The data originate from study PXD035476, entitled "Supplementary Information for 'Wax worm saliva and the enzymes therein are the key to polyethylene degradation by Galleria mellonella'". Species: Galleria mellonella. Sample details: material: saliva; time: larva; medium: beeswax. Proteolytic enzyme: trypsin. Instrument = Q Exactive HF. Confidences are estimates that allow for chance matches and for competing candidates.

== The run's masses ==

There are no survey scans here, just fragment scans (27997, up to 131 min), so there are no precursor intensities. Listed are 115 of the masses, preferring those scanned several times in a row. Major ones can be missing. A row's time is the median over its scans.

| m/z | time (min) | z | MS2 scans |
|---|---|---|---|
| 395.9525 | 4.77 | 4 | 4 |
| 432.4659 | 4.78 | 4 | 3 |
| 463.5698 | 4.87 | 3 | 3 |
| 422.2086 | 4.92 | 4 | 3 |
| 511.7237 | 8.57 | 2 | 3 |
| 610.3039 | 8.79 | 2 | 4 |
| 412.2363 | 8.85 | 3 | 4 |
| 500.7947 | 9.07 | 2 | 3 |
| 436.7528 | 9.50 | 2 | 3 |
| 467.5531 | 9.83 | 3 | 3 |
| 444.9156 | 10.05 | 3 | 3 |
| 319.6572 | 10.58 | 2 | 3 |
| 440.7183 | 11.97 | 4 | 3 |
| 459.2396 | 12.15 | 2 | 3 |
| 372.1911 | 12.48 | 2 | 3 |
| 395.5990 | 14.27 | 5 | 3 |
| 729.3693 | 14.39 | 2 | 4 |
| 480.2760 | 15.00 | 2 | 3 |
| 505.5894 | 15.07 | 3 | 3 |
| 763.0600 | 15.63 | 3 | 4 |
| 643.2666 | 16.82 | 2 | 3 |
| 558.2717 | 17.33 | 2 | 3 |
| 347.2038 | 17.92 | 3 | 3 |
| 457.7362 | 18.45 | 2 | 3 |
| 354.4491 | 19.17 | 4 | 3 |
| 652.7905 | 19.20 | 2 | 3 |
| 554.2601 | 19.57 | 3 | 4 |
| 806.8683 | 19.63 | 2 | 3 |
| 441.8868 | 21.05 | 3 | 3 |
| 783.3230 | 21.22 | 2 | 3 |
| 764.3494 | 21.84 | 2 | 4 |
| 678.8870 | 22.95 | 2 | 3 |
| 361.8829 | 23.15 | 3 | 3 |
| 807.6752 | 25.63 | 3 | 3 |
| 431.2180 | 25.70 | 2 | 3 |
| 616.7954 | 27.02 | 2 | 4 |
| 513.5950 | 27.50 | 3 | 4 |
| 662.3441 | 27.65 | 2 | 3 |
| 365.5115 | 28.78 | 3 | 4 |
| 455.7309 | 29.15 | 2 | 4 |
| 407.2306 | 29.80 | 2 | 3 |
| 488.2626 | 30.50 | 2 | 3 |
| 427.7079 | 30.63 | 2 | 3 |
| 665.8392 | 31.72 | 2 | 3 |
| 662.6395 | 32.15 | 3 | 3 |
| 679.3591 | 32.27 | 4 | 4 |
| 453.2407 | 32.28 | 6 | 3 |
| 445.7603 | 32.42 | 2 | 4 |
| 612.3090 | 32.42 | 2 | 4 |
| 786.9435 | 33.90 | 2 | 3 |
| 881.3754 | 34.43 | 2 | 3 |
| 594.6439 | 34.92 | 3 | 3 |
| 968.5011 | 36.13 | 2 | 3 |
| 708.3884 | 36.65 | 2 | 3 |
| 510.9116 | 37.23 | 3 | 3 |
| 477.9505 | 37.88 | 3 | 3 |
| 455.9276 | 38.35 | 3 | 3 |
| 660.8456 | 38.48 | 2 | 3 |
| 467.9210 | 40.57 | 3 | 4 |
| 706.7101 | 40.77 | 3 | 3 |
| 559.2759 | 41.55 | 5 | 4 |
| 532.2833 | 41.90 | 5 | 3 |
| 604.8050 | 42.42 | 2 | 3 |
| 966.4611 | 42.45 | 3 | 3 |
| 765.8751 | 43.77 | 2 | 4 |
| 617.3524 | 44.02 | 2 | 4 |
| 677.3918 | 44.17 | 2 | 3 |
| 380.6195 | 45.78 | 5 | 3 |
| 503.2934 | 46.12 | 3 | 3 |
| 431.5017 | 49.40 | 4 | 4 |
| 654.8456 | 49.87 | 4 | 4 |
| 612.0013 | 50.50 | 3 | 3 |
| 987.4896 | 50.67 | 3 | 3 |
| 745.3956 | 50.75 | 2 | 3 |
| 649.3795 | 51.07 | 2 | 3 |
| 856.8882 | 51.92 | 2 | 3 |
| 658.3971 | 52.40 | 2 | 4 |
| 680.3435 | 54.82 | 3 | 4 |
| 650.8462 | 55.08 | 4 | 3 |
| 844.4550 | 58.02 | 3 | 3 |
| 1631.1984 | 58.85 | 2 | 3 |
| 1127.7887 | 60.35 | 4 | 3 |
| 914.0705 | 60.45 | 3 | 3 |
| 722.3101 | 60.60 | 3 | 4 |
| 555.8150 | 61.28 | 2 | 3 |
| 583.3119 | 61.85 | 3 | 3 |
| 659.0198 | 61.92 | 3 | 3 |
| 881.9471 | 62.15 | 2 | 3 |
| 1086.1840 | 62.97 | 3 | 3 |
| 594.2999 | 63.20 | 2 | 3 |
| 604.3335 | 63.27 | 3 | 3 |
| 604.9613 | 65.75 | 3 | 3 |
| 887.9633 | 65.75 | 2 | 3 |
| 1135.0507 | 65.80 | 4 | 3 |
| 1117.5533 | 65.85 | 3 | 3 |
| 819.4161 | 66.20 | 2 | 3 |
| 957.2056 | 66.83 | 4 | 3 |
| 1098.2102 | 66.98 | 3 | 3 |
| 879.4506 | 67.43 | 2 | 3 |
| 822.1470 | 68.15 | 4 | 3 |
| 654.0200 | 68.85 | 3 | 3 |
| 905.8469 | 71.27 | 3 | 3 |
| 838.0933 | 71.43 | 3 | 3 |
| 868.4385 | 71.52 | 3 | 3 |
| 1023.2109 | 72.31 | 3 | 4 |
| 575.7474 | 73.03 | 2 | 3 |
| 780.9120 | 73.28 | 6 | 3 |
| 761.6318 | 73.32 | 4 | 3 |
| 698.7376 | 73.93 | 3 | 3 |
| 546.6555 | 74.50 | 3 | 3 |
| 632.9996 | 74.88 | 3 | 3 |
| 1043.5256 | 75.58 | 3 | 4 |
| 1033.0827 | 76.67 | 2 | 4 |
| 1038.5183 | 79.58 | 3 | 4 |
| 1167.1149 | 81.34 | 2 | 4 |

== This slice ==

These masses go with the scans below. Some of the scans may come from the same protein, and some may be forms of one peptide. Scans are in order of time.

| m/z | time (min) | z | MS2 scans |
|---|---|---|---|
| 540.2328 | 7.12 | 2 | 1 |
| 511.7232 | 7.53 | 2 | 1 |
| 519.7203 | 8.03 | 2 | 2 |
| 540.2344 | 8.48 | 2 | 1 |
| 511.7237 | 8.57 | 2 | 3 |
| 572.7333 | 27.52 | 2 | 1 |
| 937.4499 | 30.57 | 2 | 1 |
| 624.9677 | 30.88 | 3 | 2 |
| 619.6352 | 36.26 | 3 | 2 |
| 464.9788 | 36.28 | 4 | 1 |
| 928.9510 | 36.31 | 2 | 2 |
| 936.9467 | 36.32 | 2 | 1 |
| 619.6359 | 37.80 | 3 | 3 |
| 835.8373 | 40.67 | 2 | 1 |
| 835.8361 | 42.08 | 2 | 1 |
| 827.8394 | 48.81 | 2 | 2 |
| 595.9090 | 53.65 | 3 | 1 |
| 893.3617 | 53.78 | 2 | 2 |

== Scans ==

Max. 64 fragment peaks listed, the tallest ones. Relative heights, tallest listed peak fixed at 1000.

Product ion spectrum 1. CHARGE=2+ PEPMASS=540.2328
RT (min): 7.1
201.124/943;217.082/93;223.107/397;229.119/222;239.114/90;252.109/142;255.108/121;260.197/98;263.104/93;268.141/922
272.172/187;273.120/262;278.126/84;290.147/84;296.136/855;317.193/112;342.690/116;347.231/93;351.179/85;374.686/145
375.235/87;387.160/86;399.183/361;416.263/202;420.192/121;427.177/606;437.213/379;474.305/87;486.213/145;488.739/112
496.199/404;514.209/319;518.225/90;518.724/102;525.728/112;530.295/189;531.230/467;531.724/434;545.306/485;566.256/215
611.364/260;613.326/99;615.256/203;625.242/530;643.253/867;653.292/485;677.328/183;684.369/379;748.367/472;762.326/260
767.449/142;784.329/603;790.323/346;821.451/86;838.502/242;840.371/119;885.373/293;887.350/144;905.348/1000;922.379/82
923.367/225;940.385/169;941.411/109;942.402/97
Fragment assignments:
y2 +DR	290.147
y3 +F	437.213
y4 +E	566.256
y5 +S	653.292
y6 +M	784.329
y7 +T	885.373
b2 +[+57.0215]-HT	296.136
b3 +M	427.177
b4 +S	514.209
b5 +E	643.253
b6 +F	790.323
b7 +D	905.348
y2-17	273.120
y3-17	420.192
b2-18	278.126
b4-18	496.199
b5-18	625.242
a2	268.141
a3	399.183
a4	486.213
a5	615.256
a6	762.326
parent-18^2	531.230
parent-17^2	531.724
internal-SE	217.082
internal-FD	263.104
Match: [+57.0215]-HTMSEFDR, probability 60% or H[+57.0215]TMSEFDR, probability 15%
Localization is not certain.
Source protein: Basic juvenile hormone-suppressible protein 1 (LOC113509921, A0A6J1WF64), if the peptide is right

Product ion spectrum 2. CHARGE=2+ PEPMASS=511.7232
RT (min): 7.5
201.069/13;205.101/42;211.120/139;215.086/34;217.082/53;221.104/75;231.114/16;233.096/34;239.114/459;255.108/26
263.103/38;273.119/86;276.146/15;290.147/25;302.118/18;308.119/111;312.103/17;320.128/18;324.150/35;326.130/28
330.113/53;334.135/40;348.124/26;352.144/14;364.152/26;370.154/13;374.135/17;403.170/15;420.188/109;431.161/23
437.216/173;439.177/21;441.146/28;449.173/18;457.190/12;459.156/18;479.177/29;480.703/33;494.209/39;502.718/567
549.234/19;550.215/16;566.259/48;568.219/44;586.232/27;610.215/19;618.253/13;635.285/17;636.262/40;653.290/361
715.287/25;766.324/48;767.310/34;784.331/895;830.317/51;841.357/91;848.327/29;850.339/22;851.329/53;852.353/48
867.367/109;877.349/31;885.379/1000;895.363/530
Fragment assignments:
y2 +DR	290.147
y3 +F	437.216
y4 +E	566.259
y5 +S	653.290
y6 +M	784.331
y7 +T	885.379
b2 +HT	239.114
b3 +M	370.154
b4 +S	457.190
b5 +E	586.232
b7 +FD	848.327
y2-17	273.119
y3-17	420.188
y4-17	549.234
y5-18	635.285
y5-17	636.262
y6-18	766.324
y6-17	767.310
y7-18	867.367
b2-18	221.104
b3-18	352.144
b4-18	439.177
b5-18	568.219
b6-18	715.287
b7-18	830.317
a2	211.120
parent-18^2	502.718
internal-TM-28	205.101
internal-TM-18	215.086
internal-SE	217.082
internal-TM	233.096
internal-FD	263.103
internal-TMS-18	302.118
internal-TMS	320.128
internal-MSE-18	330.113
internal-MSE	348.124
internal-SEF	364.152
internal-TMSE	449.173
internal-SEFD	479.177
Match: HTMSEFDR, probability 99%
Source protein: Basic juvenile hormone-suppressible protein 1 (LOC113509921, A0A6J1WF64)

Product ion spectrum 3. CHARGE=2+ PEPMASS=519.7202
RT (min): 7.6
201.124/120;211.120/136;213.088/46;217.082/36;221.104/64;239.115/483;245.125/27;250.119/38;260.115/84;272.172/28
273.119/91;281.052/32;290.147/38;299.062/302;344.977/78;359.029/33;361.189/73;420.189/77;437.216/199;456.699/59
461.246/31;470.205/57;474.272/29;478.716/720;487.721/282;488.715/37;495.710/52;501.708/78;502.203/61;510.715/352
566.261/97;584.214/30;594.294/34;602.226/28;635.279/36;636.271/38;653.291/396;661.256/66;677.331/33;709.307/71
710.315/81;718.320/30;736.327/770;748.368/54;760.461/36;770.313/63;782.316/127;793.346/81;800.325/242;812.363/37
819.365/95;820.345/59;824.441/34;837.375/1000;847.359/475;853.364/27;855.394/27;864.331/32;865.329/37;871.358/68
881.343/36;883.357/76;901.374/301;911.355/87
Relative to scan 2, the neutral mass is about 15.99 Da heavier. Shared peaks include scan 2's b2, y2, y3, y4 and y5. Shifted by that mass: that scan's b5 to 602.226, y6 to 800.325, y7 to 901.374.
Fragment assignments:
y2 +DR	290.147
y3 +F	437.216
y4 +E	566.261
y5 +S	653.291
y6 +M[+15.9949]	800.325
y7 +T	901.374
b2 +HT	239.115
b5 +M[+15.9949]SE	602.226
y2-17	273.119
y3-17	420.189
y5-18	635.279
y5-17	636.271
y6-64	736.327
y6-18	782.316
y7-64	837.375
y7-18	883.357
b2-18	221.104
b5-18	584.214
a2	211.120
parent-64^2	487.721
parent-18^2	510.715
Match: HTM[+15.9949]SEFDR, probability 99%
Source protein: Basic juvenile hormone-suppressible protein 1 (LOC113509921, A0A6J1WF64)

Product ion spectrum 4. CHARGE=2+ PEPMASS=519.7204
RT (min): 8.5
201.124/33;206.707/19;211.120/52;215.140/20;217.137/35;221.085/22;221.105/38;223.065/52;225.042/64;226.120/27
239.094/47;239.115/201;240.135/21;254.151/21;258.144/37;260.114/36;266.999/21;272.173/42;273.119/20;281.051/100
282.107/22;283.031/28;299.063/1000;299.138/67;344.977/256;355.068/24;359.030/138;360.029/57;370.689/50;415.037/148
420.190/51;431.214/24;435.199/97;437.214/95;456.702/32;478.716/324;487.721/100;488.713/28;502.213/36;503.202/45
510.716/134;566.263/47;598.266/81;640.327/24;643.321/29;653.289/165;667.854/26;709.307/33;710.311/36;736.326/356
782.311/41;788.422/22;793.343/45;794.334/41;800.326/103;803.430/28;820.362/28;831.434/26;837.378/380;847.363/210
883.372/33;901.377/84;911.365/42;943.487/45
Same precursor as scan 3. Shared peaks include scan 3's b2, y3, y4, y5, y6 and y7.
Fragment assignments:
y3 +FDR	437.214
y4 +E	566.263
y5 +S	653.289
y6 +M[+15.9949]	800.326
y7 +T	901.377
b2 +HT	239.115
y2-17	273.119
y3-17	420.190
y6-64	736.326
y6-18	782.311
y7-64	837.378
y7-18	883.372
b2-18	221.105
a2	211.120
parent-64^2	487.721
parent-18^2	510.716
Match: HTM[+15.9949]SEFDR, probability 99%
Source protein: Basic juvenile hormone-suppressible protein 1 (LOC113509921, A0A6J1WF64)

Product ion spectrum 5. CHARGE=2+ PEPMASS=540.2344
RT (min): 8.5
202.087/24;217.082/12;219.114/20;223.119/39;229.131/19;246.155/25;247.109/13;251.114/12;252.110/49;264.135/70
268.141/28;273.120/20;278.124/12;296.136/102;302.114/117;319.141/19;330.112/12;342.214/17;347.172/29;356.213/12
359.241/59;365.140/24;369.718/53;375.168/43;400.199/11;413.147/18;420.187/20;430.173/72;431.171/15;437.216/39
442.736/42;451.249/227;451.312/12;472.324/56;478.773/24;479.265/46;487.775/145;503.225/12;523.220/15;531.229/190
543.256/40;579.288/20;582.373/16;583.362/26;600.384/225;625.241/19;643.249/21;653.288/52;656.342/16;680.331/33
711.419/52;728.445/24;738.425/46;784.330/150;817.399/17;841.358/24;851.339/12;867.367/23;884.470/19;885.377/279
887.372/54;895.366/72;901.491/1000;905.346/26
Compared with scan 2, the neutral mass is about 57.02 Da heavier. Shared peaks include scan 2's y3, y5, y6 and y7. Moved by the same mass: scan 2's b2 to 296.136, b5 to 643.249, b7 to 905.346.
Fragment assignments:
y3 +FDR	437.216
y5 +SE	653.288
y6 +M	784.330
y7 +T	885.377
b2 +H[+57.0215]T	296.136
b5 +MSE	643.249
b7 +FD	905.346
y2-17	273.120
y3-17	420.187
y7-18	867.367
b2-18	278.124
b5-18	625.241
a2	268.141
parent-18^2	531.229
Match: H[+57.0215]TMSEFDR, probability 60% or [+57.0215]-HTMSEFDR, probability 30%
Localization is not certain.
Source protein: Basic juvenile hormone-suppressible protein 1 (LOC113509921, A0A6J1WF64)

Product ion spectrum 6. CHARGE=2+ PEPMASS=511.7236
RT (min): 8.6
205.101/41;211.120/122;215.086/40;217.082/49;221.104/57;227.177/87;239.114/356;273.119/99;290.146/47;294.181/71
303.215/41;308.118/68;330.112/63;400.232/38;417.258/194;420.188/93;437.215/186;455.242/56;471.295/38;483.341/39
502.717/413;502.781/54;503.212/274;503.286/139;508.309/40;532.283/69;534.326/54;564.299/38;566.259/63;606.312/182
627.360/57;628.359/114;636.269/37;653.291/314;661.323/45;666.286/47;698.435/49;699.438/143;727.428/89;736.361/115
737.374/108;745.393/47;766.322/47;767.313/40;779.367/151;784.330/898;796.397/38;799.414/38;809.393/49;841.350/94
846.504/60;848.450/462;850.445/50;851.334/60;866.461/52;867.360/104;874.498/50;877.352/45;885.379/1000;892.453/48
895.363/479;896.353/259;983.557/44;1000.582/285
Same precursor as scan 2. Recurring here: scan 2's b2, y2, y3, y4, y5, y6 and y7.
Fragment assignments:
y2 +DR	290.146
y3 +F	437.215
y4 +E	566.259
y5 +S	653.291
y6 +M	784.330
y7 +T	885.379
b2 +HT	239.114
y2-17	273.119
y3-17	420.188
y5-17	636.269
y6-18	766.322
y7-18	867.360
b2-18	221.104
a2	211.120
parent-18^2	502.717
parent-17^2	503.212
internal-SE	217.082
Match: HTMSEFDR, probability 99%
Source protein: Basic juvenile hormone-suppressible protein 1 (LOC113509921, A0A6J1WF64)

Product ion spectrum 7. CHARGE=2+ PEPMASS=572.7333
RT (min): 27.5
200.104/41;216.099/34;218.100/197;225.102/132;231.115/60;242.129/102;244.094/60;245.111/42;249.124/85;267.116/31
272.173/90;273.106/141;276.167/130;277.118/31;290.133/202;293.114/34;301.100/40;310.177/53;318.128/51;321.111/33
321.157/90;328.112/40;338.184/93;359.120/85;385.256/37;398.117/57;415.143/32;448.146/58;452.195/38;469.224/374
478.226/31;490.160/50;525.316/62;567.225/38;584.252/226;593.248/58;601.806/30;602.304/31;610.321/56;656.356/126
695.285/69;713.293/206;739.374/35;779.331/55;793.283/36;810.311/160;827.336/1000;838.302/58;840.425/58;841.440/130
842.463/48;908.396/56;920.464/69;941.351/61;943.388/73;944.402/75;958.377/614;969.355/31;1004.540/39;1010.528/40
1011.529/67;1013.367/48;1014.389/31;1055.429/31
Fragment assignments:
y2 +YR	338.184
y3 +M	469.224
y4 +D	584.252
y5 +E	713.293
y6 +N	827.336
y7 +M	958.377
b2 +WM	318.128
y2-17	321.157
y3-17	452.195
y4-17	567.225
y5-18	695.285
y6-17	810.311
y7-17	941.351
b3-17	415.143
a2	290.133
internal-NE-28	216.099
internal-NE	244.094
internal-NED	359.120
internal-MNED	490.160
Match: WMNEDMYR, probability 99%
Source protein: Basic juvenile hormone-suppressible protein 1 (LOC113509921, A0A6J1WF64)

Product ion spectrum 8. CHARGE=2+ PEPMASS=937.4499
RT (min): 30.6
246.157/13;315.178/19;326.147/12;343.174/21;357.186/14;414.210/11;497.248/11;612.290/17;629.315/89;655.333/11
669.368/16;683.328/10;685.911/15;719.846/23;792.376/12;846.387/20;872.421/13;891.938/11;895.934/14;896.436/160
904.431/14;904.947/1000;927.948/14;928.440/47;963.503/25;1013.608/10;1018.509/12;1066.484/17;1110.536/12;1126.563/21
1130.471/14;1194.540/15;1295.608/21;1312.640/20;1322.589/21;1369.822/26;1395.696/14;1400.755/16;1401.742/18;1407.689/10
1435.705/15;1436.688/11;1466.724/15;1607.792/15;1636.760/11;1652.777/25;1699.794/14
Fragment assignments:
y2 +AR	246.157
y8	963.503
y9 +Y	1126.563
y10 +W	1312.640
b3 +RGE	343.174
b4 +A	414.210
b9	1130.471
y3-17	357.186
y10-17	1295.608
y12-64	1466.724
y14-64	1652.777
b3-17	326.147
b5-64	497.248
b6-64	683.328
b7-64	846.387
b10-64	1194.540
b11-64	1322.589
a3	315.178
parent-64^2	904.947
parent-18^2	927.948
parent-17^2	928.440
Match: RGEAM[+15.9949]WYGYQQLQAR as its M+1 isotope, probability 90%
Source protein: Basic juvenile hormone-suppressible protein 1 (LOC113509921, A0A6J1WF64)

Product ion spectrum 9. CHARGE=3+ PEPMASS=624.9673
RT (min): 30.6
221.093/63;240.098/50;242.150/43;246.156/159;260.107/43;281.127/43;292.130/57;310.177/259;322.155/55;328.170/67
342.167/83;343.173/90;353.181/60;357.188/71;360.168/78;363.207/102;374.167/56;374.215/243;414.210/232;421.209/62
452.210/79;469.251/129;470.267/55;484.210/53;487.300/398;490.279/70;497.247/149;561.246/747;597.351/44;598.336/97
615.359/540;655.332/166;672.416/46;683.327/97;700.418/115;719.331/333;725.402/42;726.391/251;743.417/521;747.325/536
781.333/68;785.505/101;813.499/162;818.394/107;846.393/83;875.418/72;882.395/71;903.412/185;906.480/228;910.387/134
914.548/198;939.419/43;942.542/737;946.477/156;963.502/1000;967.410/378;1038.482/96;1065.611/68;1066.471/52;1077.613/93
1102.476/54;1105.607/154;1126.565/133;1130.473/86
Fragment assignments:
y2 +AR	246.156
y3 +Q	374.215
y4 +L	487.300
y5 +Q	615.359
y6 +Q	743.417
y7 +Y	906.480
y8 +G	963.502
y9 +Y	1126.565
b3 +RGE	343.173
b4 +A	414.210
b5 +M[+15.9949]	561.246
b5^2	281.127
b6 +W	747.325
b6^2	374.167
b7 +Y	910.387
b8 +G	967.410
b8^2	484.210
b9 +Y	1130.473
y3-17	357.188
y5-17	598.336
y6-17	726.391
y8-17	946.477
b5-64	497.247
b6-64	683.327
b7-64	846.393
b8-64	903.412
b9-64	1066.471
a6	719.331
a7	882.395
a8	939.419
a9	1102.476
internal-YG	221.093
internal-QL	242.150
internal-YQ	292.130
Match: RGEAM[+15.9949]WYGYQQLQAR, probability 99%
Source protein: Basic juvenile hormone-suppressible protein 1 (LOC113509921, A0A6J1WF64)

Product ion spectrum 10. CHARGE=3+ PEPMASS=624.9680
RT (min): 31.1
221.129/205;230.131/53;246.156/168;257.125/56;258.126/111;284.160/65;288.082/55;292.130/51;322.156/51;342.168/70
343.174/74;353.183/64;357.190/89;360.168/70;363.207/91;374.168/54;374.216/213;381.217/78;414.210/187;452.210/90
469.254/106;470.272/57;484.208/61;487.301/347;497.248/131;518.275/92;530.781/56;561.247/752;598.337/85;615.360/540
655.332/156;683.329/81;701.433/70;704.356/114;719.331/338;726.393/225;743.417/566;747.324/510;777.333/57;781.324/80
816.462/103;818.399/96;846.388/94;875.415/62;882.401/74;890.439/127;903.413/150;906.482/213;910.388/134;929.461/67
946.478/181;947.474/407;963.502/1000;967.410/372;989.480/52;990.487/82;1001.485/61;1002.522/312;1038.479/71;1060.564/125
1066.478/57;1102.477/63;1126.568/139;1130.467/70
Same precursor as scan 9. Recurring here: scan 9's y2, y3, y4, y5, y6, y7, y8 and y9.
Fragment assignments:
y2 +AR	246.156
y3 +Q	374.216
y4 +L	487.301
y5 +Q	615.360
y6 +Q	743.417
y7 +Y	906.482
y8 +G	963.502
y9 +Y	1126.568
b3 +RGE	343.174
b4 +A	414.210
b5 +M[+15.9949]	561.247
b6 +W	747.324
b6^2	374.168
b7 +Y	910.388
b8 +G	967.410
b8^2	484.208
b9 +Y	1130.467
y3-17	357.190
y4-17	470.272
y5-17	598.337
y6-17	726.393
y8-17	946.478
b5-64	497.248
b6-64	683.329
b7-64	846.388
b8-64	903.413
b9-64	1066.478
a6	719.331
a9	1102.477
internal-QQ	257.125
internal-YQ	292.130
Match: RGEAM[+15.9949]WYGYQQLQAR, probability 99%
Source protein: Basic juvenile hormone-suppressible protein 1 (LOC113509921, A0A6J1WF64)

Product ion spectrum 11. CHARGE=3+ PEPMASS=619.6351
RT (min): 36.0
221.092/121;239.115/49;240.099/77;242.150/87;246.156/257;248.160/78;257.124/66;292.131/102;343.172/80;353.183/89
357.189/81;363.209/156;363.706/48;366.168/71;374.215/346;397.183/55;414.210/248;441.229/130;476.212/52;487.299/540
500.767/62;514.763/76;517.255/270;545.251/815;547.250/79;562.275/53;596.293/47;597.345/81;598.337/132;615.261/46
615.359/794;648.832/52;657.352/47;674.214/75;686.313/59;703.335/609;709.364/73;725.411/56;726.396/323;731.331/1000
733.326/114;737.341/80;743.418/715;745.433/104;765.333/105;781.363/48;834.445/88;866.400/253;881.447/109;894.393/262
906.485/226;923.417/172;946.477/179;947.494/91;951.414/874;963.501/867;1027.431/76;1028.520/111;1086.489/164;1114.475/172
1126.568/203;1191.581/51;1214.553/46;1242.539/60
Relative to scan 9, this peptide measures about 16.00 Da lighter. Recurring here: scan 9's y2, y3, y4, y5, y6, y7, y8 and y9. Shifted by that mass, divided by the ion's charge: that scan's b5 to 545.251, b6 to 731.331, b6^2 to 366.168, b7 to 894.393, b8 to 951.414.
Fragment assignments:
y2 +AR	246.156
y3 +Q	374.215
y4 +L	487.299
y5 +Q	615.359
y6 +Q	743.418
y7 +Y	906.485
y8 +G	963.501
y9 +Y	1126.568
b3 +RGE	343.172
b4 +A	414.210
b5 +M	545.251
b6 +W	731.331
b6^2	366.168
b7 +Y	894.393
b8 +G	951.414
b8^2	476.212
b9 +Y	1114.475
b10 +Q	1242.539
y3-17	357.189
y5-17	598.337
y6-17	726.396
y8-17	946.477
b4-17	397.183
a5	517.255
a6	703.335
a7	866.400
a8	923.417
a9	1086.489
internal-YG	221.092
internal-QL	242.150
internal-QQ	257.124
internal-YQ	292.131
Match: RGEAMWYGYQQLQAR, probability 99%
Source protein: Basic juvenile hormone-suppressible protein 1 (LOC113509921, A0A6J1WF64)

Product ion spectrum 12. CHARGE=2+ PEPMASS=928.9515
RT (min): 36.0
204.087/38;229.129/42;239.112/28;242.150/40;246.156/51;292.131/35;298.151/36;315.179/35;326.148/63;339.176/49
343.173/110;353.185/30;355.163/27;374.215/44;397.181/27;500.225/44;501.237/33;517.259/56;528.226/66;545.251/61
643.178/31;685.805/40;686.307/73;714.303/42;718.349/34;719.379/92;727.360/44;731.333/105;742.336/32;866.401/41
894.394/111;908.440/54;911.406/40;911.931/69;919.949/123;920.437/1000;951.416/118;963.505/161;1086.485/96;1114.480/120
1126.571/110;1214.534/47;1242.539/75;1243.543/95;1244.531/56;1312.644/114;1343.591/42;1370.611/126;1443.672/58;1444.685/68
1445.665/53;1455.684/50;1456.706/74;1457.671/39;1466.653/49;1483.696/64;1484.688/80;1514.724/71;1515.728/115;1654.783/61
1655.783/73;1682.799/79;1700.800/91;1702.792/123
Same neutral mass as scan 11, in a different charge state and at about the same time. Recurring here: scan 11's b7, b8, b9, b10, y2, y3, y8 and y9.
Fragment assignments:
y2 +AR	246.156
y3 +Q	374.215
y8	963.505
y9 +Y	1126.571
y10 +W	1312.644
y11 +M	1443.672
y12 +A	1514.724
y14 +GE	1700.800
b3 +RGE	343.173
b5 +AM	545.251
b6 +W	731.333
b7 +Y	894.394
b8 +G	951.416
b9 +Y	1114.480
b10 +Q	1242.539
b11 +Q	1370.611
b11^2	685.805
b12 +L	1483.696
b12^2	742.336
b14 +QA	1682.799
y2-17	229.129
b3-17	326.148
b4-17	397.181
b5-17	528.226
b6-17	714.303
b12-17	1466.653
a3	315.179
a5	517.259
a7	866.401
a9	1086.485
a12	1455.684
a14	1654.783
parent-18^2	919.949
parent-17^2	920.437
internal-QL	242.150
internal-YQ	292.131
b10+i	1243.543
y11+i	1444.685
b12+i	1484.688
y12+i	1515.728
a14+i	1655.783
Match: RGEAMWYGYQQLQAR, probability 99%
Source protein: Basic juvenile hormone-suppressible protein 1 (LOC113509921, A0A6J1WF64)

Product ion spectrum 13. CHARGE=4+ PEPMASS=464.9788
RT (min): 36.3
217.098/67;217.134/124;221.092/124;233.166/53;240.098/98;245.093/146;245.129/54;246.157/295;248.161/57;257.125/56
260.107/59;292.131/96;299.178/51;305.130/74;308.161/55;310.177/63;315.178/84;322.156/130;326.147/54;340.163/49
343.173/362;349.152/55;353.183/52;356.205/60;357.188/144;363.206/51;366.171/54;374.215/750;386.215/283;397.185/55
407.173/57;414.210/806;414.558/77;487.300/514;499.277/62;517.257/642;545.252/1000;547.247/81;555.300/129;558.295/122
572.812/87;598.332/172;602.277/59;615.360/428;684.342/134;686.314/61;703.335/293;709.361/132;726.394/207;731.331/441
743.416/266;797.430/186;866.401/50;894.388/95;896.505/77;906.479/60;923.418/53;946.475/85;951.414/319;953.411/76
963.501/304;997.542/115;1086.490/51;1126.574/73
Same neutral mass as scan 12, at another charge and at about the same time. Recurring here: that scan's b5, b6, b7, b8, y2, y3, y8 and y9.
Fragment assignments:
y2 +AR	246.157
y3 +Q	374.215
y4 +L	487.300
y5 +Q	615.360
y6 +Q	743.416
y7 +Y	906.479
y8 +G	963.501
y9 +Y	1126.574
b3 +RGE	343.173
b4 +A	414.210
b5 +M	545.252
b6 +W	731.331
b6^2	366.171
b7 +Y	894.388
b8 +G	951.414
y3-18	356.205
y3-17	357.188
y5-17	598.332
y6-17	726.394
y8-17	946.475
b3-17	326.147
b4-17	397.185
a3	315.178
a4	386.215
a5	517.257
a6	703.335
a7	866.401
a8	923.418
internal-YG	221.092
internal-QQ	257.125
internal-YQ	292.131
internal-GYQ	349.152
internal-WYG	407.173
Match: RGEAMWYGYQQLQAR, probability 99%
Source protein: Basic juvenile hormone-suppressible protein 1 (LOC113509921, A0A6J1WF64)

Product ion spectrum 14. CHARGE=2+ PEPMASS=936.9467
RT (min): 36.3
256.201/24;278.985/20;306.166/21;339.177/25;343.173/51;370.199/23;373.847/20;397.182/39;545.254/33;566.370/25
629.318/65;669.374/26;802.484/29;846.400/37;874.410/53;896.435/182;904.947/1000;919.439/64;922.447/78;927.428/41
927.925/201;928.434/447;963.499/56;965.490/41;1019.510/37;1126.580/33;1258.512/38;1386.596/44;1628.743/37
Same neutral mass as scan 9, at another charge, but 6 min later. Shared peaks include scan 9's b3, y8 and y9.
Fragment assignments:
y8	963.499
y9 +Y	1126.580
b3 +RGE	343.173
b10	1258.512
b11 +Q	1386.596
b4-17	397.182
parent-64^2	904.947
parent-18^2	927.925
parent-17^2	928.434
Match: RGEAM[+15.9949]WYGYQQLQAR, probability 80% or RGEAMW[+15.9949]YGYQQLQAR, probability 10%
Localization is not certain.
Source protein: Basic juvenile hormone-suppressible protein 1 (LOC113509921, A0A6J1WF64)

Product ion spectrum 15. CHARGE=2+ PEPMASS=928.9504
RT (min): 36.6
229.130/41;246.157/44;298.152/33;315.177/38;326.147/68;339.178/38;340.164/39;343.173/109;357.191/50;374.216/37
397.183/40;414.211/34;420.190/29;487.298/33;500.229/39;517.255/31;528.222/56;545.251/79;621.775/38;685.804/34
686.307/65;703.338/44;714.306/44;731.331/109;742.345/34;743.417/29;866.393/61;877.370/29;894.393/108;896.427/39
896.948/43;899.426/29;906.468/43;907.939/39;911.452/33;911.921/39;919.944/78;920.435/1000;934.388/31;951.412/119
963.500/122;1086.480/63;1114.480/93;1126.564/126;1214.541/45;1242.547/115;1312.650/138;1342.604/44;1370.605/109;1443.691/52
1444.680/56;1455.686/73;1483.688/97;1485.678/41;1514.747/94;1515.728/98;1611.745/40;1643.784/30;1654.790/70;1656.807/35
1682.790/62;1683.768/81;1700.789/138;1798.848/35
Same neutral mass as scan 13, in a different charge state and at about the same time. The peaks in common include that scan's b8, y2, y3, y4, y6, y7, y8 and y9.
Fragment assignments:
y2 +AR	246.157
y3 +Q	374.216
y4 +L	487.298
y6 +QQ	743.417
y7 +Y	906.468
y8 +G	963.500
y9 +Y	1126.564
y10 +W	1312.650
y11 +M	1443.691
y13 +EA	1643.784
y14 +G	1700.789
b3 +RGE	343.173
b4 +A	414.211
b5 +M	545.251
b6 +W	731.331
b7 +Y	894.393
b8 +G	951.412
b9 +Y	1114.480
b10 +Q	1242.547
b10^2	621.775
b11 +Q	1370.605
b11^2	685.804
b12 +L	1483.688
b12^2	742.345
b13 +Q	1611.745
b14 +A	1682.790
y2-17	229.130
y3-17	357.191
y14-17	1683.768
b3-17	326.147
b4-17	397.183
b5-17	528.222
b6-17	714.306
b7-17	877.370
b8-17	934.388
a3	315.177
a5	517.255
a6	703.338
a9	1086.480
a10	1214.541
a11	1342.604
a12	1455.686
a14	1654.790
parent-18^2	919.944
parent-17^2	920.435
internal-YQQ	420.190
Match: RGEAMWYGYQQLQAR, probability 99%
Source protein: Basic juvenile hormone-suppressible protein 1 (LOC113509921, A0A6J1WF64)

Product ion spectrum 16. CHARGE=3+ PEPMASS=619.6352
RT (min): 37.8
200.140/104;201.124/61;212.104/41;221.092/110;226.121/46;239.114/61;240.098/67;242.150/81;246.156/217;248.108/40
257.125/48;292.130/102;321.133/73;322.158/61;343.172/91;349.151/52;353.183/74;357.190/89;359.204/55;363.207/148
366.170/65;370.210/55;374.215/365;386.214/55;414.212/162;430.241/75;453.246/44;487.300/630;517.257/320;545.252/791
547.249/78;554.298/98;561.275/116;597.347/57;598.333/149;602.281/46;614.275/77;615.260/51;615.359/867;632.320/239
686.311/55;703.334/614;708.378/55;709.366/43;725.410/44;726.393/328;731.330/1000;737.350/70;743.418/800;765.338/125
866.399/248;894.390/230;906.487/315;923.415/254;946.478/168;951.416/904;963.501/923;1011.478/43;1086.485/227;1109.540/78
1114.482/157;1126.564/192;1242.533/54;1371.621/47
The same precursor as scan 11, but 2 min later. Shared peaks include that scan's y2, y3, y4, y5, y6, y7, y8 and y9.
Fragment assignments:
y2 +AR	246.156
y3 +Q	374.215
y4 +L	487.300
y5 +Q	615.359
y6 +Q	743.418
y7 +Y	906.487
y8 +G	963.501
y9 +Y	1126.564
b3 +RGE	343.172
b4 +A	414.212
b5 +M	545.252
b6 +W	731.330
b6^2	366.170
b7 +Y	894.390
b8 +G	951.416
b9 +Y	1114.482
b10 +Q	1242.533
y3-17	357.190
y5-17	598.333
y6-17	726.393
y8-17	946.478
y9-17	1109.540
a4	386.214
a5	517.257
a6	703.334
a7	866.399
a8	923.415
a9	1086.485
internal-YG	221.092
internal-QL	242.150
internal-QQ	257.125
internal-YQ	292.130
internal-GYQ	349.151
internal-QQL	370.210
Match: RGEAMWYGYQQLQAR, probability 99%
Source protein: Basic juvenile hormone-suppressible protein 1 (LOC113509921, A0A6J1WF64)

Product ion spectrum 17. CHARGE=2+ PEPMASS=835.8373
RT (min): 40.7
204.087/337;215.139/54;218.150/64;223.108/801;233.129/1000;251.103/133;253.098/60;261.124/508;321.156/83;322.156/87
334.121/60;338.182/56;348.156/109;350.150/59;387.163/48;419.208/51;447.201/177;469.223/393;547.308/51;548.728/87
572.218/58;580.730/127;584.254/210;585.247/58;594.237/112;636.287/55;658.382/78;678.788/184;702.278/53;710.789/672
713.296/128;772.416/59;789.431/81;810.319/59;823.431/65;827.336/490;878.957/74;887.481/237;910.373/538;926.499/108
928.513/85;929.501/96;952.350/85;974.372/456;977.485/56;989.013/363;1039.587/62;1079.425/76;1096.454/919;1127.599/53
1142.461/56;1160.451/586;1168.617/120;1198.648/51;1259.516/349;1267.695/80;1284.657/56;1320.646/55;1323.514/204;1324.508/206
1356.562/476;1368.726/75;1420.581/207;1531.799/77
Compared with scan 7, this peptide measures about 526.21 Da heavier. Recurring here: that scan's y2, y3, y4, y5 and y6.
Fragment assignments:
y2 +YR	338.182
y3 +M	469.223
y4 +D	584.254
y5 +E	713.296
y6 +N	827.336
y7 +M[+15.9949]	974.372
y8 +W	1160.451
y8^2	580.730
y9 +Y	1323.514
y10 +P	1420.581
y10^2	710.789
b2 +SY	251.103
b3 +P	348.156
y2-17	321.156
y7-64	910.373
y8-64	1096.454
y8-64^2	548.728
y8-17^2	572.218
y9-64	1259.516
y10-64	1356.562
y10-64^2	678.788
y10-17^2	702.278
a2	223.108
internal-PYW	447.201
internal-PYWM[+15.9949]	594.237
y9+i	1324.508
Match: SYPYWM[+15.9949]NEDMYR, probability 99%
Source protein: Basic juvenile hormone-suppressible protein 1 (LOC113509921, A0A6J1WF64)

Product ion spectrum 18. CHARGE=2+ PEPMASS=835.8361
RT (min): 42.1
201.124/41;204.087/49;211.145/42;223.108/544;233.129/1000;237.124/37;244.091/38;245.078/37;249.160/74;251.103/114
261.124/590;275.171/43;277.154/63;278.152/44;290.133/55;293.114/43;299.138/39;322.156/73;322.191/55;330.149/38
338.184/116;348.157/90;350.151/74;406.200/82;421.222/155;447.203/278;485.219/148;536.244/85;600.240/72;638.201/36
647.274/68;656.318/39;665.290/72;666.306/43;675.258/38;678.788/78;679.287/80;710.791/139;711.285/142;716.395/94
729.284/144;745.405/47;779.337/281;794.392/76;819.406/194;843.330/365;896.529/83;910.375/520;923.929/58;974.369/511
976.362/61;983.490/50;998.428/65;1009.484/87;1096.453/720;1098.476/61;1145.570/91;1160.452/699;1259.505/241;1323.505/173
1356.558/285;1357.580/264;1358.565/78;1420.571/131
The same precursor as scan 17. A modification may sit on another residue here, which would move the fragments between the two sites. Shared peaks include that scan's b2, b3, y2, y7, y8, y9, y10 and y10^2.
Fragment assignments:
y2 +YR	338.184
y3 +M[+15.9949]	485.219
y4 +D	600.240
y5 +E	729.284
y6 +N	843.330
y7 +M	974.369
y8 +W	1160.452
y9 +Y	1323.505
y10 +P	1420.571
y10^2	710.791
b2 +SY	251.103
b3 +P	348.157
y3-64	421.222
y4-64	536.244
y5-64	665.290
y5-18	711.285
y6-64	779.337
y7-64	910.375
y8-64	1096.453
y10-64^2	678.788
b3-18	330.149
b5-18	679.287
a2	223.108
internal-PYW	447.203
Match: SYPYWMNEDM[+15.9949]YR, probability 99%
Source protein: Basic juvenile hormone-suppressible protein 1 (LOC113509921, A0A6J1WF64)

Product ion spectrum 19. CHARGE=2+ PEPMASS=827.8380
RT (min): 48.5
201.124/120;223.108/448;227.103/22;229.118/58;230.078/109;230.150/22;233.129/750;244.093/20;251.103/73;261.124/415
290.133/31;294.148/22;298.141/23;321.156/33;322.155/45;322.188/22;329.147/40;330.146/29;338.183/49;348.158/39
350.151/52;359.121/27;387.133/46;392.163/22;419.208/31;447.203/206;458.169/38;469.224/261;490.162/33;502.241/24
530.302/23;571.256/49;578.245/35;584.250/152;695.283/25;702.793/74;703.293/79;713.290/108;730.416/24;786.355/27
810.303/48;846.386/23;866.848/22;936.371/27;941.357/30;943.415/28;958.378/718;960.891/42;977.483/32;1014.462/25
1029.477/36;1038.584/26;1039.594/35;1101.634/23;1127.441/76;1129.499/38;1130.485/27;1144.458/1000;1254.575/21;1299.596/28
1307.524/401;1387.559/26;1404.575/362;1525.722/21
Compared with scan 18, the neutral mass is about 16.00 Da lighter. Shared peaks include scan 18's b2, b3 and y2. Shifted by that mass: scan 18's y3 to 469.224, y4 to 584.250, y5 to 713.290, y7 to 958.378, y8 to 1144.458.
Fragment assignments:
y2 +YR	338.183
y3 +M	469.224
y4 +D	584.250
y5 +E	713.290
y7 +MN	958.378
y8 +W	1144.458
y9 +Y	1307.524
y10 +P	1404.575
y10^2	702.793
b2 +SY	251.103
b3 +P	348.158
y2-17	321.156
y5-18	695.283
y7-17	941.357
y8-17	1127.441
y10-17	1387.559
b3-18	330.146
a2	223.108
internal-YP-28	233.129
internal-NE	244.093
internal-YP	261.124
internal-YW-28	322.155
internal-YW	350.151
internal-NED	359.121
internal-PYW	447.203
internal-MNED	490.162
internal-PYWM	578.245
y10^2+i	703.293
Match: SYPYWMNEDMYR, probability 99%
Source protein: Basic juvenile hormone-suppressible protein 1 (LOC113509921, A0A6J1WF64)

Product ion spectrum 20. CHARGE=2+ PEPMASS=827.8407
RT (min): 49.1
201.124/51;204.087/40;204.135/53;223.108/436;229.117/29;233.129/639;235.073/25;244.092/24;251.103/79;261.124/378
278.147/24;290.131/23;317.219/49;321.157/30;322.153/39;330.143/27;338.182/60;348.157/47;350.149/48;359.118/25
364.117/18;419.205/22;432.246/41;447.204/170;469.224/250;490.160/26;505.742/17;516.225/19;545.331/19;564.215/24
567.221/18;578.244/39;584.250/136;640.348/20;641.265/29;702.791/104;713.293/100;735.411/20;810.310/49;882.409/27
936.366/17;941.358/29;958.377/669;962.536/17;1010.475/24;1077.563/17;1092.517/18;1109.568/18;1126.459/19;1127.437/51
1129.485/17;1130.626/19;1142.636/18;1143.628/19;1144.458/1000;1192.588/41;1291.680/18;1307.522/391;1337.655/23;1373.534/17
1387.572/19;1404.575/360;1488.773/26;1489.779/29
The same precursor as scan 19. The peaks in common include scan 19's y3, y4, y5, y7, y8, y9, y10 and y10^2.
Fragment assignments:
y2 +YR	338.182
y3 +M	469.224
y4 +D	584.250
y5 +E	713.293
y7 +MN	958.377
y8 +W	1144.458
y9 +Y	1307.522
y10 +P	1404.575
y10^2	702.791
b2 +SY	251.103
b3 +P	348.157
y2-17	321.157
y4-17	567.221
y6-17	810.310
y7-17	941.358
y8-17	1127.437
y8-17^2	564.215
b3-18	330.143
a2	223.108
internal-YP-28	233.129
internal-NE	244.092
internal-YP	261.124
internal-YW	350.149
internal-NED	359.118
internal-PYW	447.204
internal-MNED	490.160
internal-PYWM	578.244
Match: SYPYWMNEDMYR, probability 99%
Source protein: Basic juvenile hormone-suppressible protein 1 (LOC113509921, A0A6J1WF64)

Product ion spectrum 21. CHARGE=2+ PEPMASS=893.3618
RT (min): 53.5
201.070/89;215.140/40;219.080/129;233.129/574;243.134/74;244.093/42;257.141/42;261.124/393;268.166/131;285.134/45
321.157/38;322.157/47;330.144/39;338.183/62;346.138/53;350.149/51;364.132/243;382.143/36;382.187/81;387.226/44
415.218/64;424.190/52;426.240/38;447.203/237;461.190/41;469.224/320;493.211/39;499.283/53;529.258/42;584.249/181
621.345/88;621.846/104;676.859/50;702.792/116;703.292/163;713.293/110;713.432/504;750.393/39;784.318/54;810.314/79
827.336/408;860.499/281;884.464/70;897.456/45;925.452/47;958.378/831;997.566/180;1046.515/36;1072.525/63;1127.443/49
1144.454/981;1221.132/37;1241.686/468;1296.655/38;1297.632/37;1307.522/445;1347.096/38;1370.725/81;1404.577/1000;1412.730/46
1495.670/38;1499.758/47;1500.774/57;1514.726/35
Compared with scan 20, this peptide measures about 131.04 Da heavier. Recurring here: that scan's y3, y4, y5, y7, y8, y9, y10 and y10^2. Shifted by that mass: that scan's b2 to 382.143 (b3 here).
Fragment assignments:
y2 +YR	338.183
y3 +M	469.224
y4 +D	584.249
y5 +E	713.293
y6 +N	827.336
y7 +M	958.378
y8 +W	1144.454
y9 +Y	1307.522
y10 +P	1404.577
y10^2	702.792
y11^2 +Y	784.318
b2 +MS	219.080
b3 +Y	382.143
y2-17	321.157
b2-18	201.070
b3-18	364.132
b4-18	461.190
internal-YP-28	233.129
internal-NE	244.093
internal-YP	261.124
internal-YW-28	322.157
internal-YW	350.149
internal-YPY	424.190
internal-PYW	447.203
y10^2+i	703.292
Match: MSYPYWMNEDMYR, probability 99%
Source protein: Basic juvenile hormone-suppressible protein 1 (LOC113509921, A0A6J1WF64)

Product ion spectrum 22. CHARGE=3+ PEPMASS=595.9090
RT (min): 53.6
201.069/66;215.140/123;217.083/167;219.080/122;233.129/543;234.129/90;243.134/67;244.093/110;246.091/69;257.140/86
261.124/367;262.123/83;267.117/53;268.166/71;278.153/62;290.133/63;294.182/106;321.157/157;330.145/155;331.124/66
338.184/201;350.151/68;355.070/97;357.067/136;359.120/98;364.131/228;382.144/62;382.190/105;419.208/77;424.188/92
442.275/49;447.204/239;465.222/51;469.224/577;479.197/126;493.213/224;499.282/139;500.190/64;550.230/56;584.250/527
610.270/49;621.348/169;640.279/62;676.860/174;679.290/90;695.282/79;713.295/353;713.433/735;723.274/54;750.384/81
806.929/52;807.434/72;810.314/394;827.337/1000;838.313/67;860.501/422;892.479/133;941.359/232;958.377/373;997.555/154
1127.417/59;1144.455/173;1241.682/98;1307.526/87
Same neutral mass as scan 21, in a different charge state and at about the same time. Recurring here: that scan's y2, y3, y4, y5, y6, y7, y8 and y9.
Fragment assignments:
y2 +YR	338.184
y3 +M	469.224
y4 +D	584.250
y5 +E	713.295
y6 +N	827.337
y7 +M	958.377
y8 +W	1144.455
y9 +Y	1307.526
b2 +MS	219.080
b3 +Y	382.144
b4 +P	479.197
y2-17	321.157
y5-18	695.282
b2-18	201.069
b3-18	364.131
internal-YP-28	233.129
internal-NE	244.093
internal-MN	246.091
internal-YP	261.124
internal-YW	350.151
internal-NED	359.120
internal-YPY	424.188
internal-PYW	447.204
internal-YPYW	610.270
Match: MSYPYWMNEDMYR, probability 99%
Source protein: Basic juvenile hormone-suppressible protein 1 (LOC113509921, A0A6J1WF64)

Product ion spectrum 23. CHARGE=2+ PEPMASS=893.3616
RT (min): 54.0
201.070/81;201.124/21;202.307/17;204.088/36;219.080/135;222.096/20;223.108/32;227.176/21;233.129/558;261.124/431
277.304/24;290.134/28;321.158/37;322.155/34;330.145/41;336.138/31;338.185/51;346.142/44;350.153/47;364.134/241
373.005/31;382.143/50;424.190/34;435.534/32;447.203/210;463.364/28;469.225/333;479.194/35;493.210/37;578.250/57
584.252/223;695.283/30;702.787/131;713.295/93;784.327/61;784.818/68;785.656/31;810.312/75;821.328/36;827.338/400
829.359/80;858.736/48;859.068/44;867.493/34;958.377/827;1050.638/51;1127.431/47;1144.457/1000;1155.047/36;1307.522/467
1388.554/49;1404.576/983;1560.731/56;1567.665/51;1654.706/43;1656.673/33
The same precursor as scan 21. Shared peaks include scan 21's y5, y6, y7, y8, y9, y10, y10^2 and y11^2.
Fragment assignments:
y2 +YR	338.185
y3 +M	469.225
y4 +D	584.252
y5 +E	713.295
y6 +N	827.338
y7 +M	958.377
y8 +W	1144.457
y9 +Y	1307.522
y10 +P	1404.576
y10^2	702.787
y11^2 +Y	784.327
b2 +MS	219.080
b3 +Y	382.143
b4 +P	479.194
y2-17	321.158
y5-18	695.283
y8-17	1127.431
b2-18	201.070
b3-18	364.134
internal-YP-28	233.129
internal-YP	261.124
internal-YW-28	322.155
internal-YW	350.153
internal-YPY	424.190
internal-PYW	447.203
internal-PYWMNE	821.328
Match: MSYPYWMNEDMYR, probability 99%
Source protein: Basic juvenile hormone-suppressible protein 1 (LOC113509921, A0A6J1WF64)

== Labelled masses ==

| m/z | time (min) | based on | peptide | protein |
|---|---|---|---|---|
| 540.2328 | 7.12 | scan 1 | [+57.0215]-HTMSEFDR (uncertain) | Basic juvenile hormone-suppressible protein 1 (A0A6J1WF64), if the peptide is right |
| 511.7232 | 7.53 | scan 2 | HTMSEFDR | Basic juvenile hormone-suppressible protein 1 (A0A6J1WF64) |
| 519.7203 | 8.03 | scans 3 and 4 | HTM[+15.9949]SEFDR | Basic juvenile hormone-suppressible protein 1 (A0A6J1WF64) |
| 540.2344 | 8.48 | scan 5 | H[+57.0215]TMSEFDR (site uncertain) | Basic juvenile hormone-suppressible protein 1 (A0A6J1WF64) |
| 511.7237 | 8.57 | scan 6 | HTMSEFDR | Basic juvenile hormone-suppressible protein 1 (A0A6J1WF64) |
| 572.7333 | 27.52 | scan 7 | WMNEDMYR | Basic juvenile hormone-suppressible protein 1 (A0A6J1WF64) |
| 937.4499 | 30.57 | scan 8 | RGEAM[+15.9949]WYGYQQLQAR as its M+1 isotope | Basic juvenile hormone-suppressible protein 1 (A0A6J1WF64) |
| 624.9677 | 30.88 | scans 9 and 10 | RGEAM[+15.9949]WYGYQQLQAR | Basic juvenile hormone-suppressible protein 1 (A0A6J1WF64) |
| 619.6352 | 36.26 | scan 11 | RGEAMWYGYQQLQAR | Basic juvenile hormone-suppressible protein 1 (A0A6J1WF64) |
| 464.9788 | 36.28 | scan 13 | RGEAMWYGYQQLQAR | Basic juvenile hormone-suppressible protein 1 (A0A6J1WF64) |
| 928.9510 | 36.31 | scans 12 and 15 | RGEAMWYGYQQLQAR | Basic juvenile hormone-suppressible protein 1 (A0A6J1WF64) |
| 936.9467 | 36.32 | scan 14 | RGEAM[+15.9949]WYGYQQLQAR (site uncertain) | Basic juvenile hormone-suppressible protein 1 (A0A6J1WF64) |
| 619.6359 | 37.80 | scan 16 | RGEAMWYGYQQLQAR | Basic juvenile hormone-suppressible protein 1 (A0A6J1WF64) |
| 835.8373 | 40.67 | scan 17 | SYPYWM[+15.9949]NEDMYR | Basic juvenile hormone-suppressible protein 1 (A0A6J1WF64) |
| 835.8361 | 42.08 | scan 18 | SYPYWMNEDM[+15.9949]YR | Basic juvenile hormone-suppressible protein 1 (A0A6J1WF64) |
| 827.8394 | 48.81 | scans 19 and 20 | SYPYWMNEDMYR | Basic juvenile hormone-suppressible protein 1 (A0A6J1WF64) |
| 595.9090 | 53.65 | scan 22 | MSYPYWMNEDMYR | Basic juvenile hormone-suppressible protein 1 (A0A6J1WF64) |
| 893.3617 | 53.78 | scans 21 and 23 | MSYPYWMNEDMYR | Basic juvenile hormone-suppressible protein 1 (A0A6J1WF64) |

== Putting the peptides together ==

- Scans 2, 3, 4, 5, 6, 7, 8, 9, 10, 11, 12, 13, 14, 15, 16, 17, 18, 19, 20, 21, 22 and 23: 5 peptides of Basic juvenile hormone-suppressible protein 1 (LOC113509921, A0A6J1WF64). These scans cover residues 224-231, 250-262 and 268-282 of its 752 residues. Scan 1 may belong here too.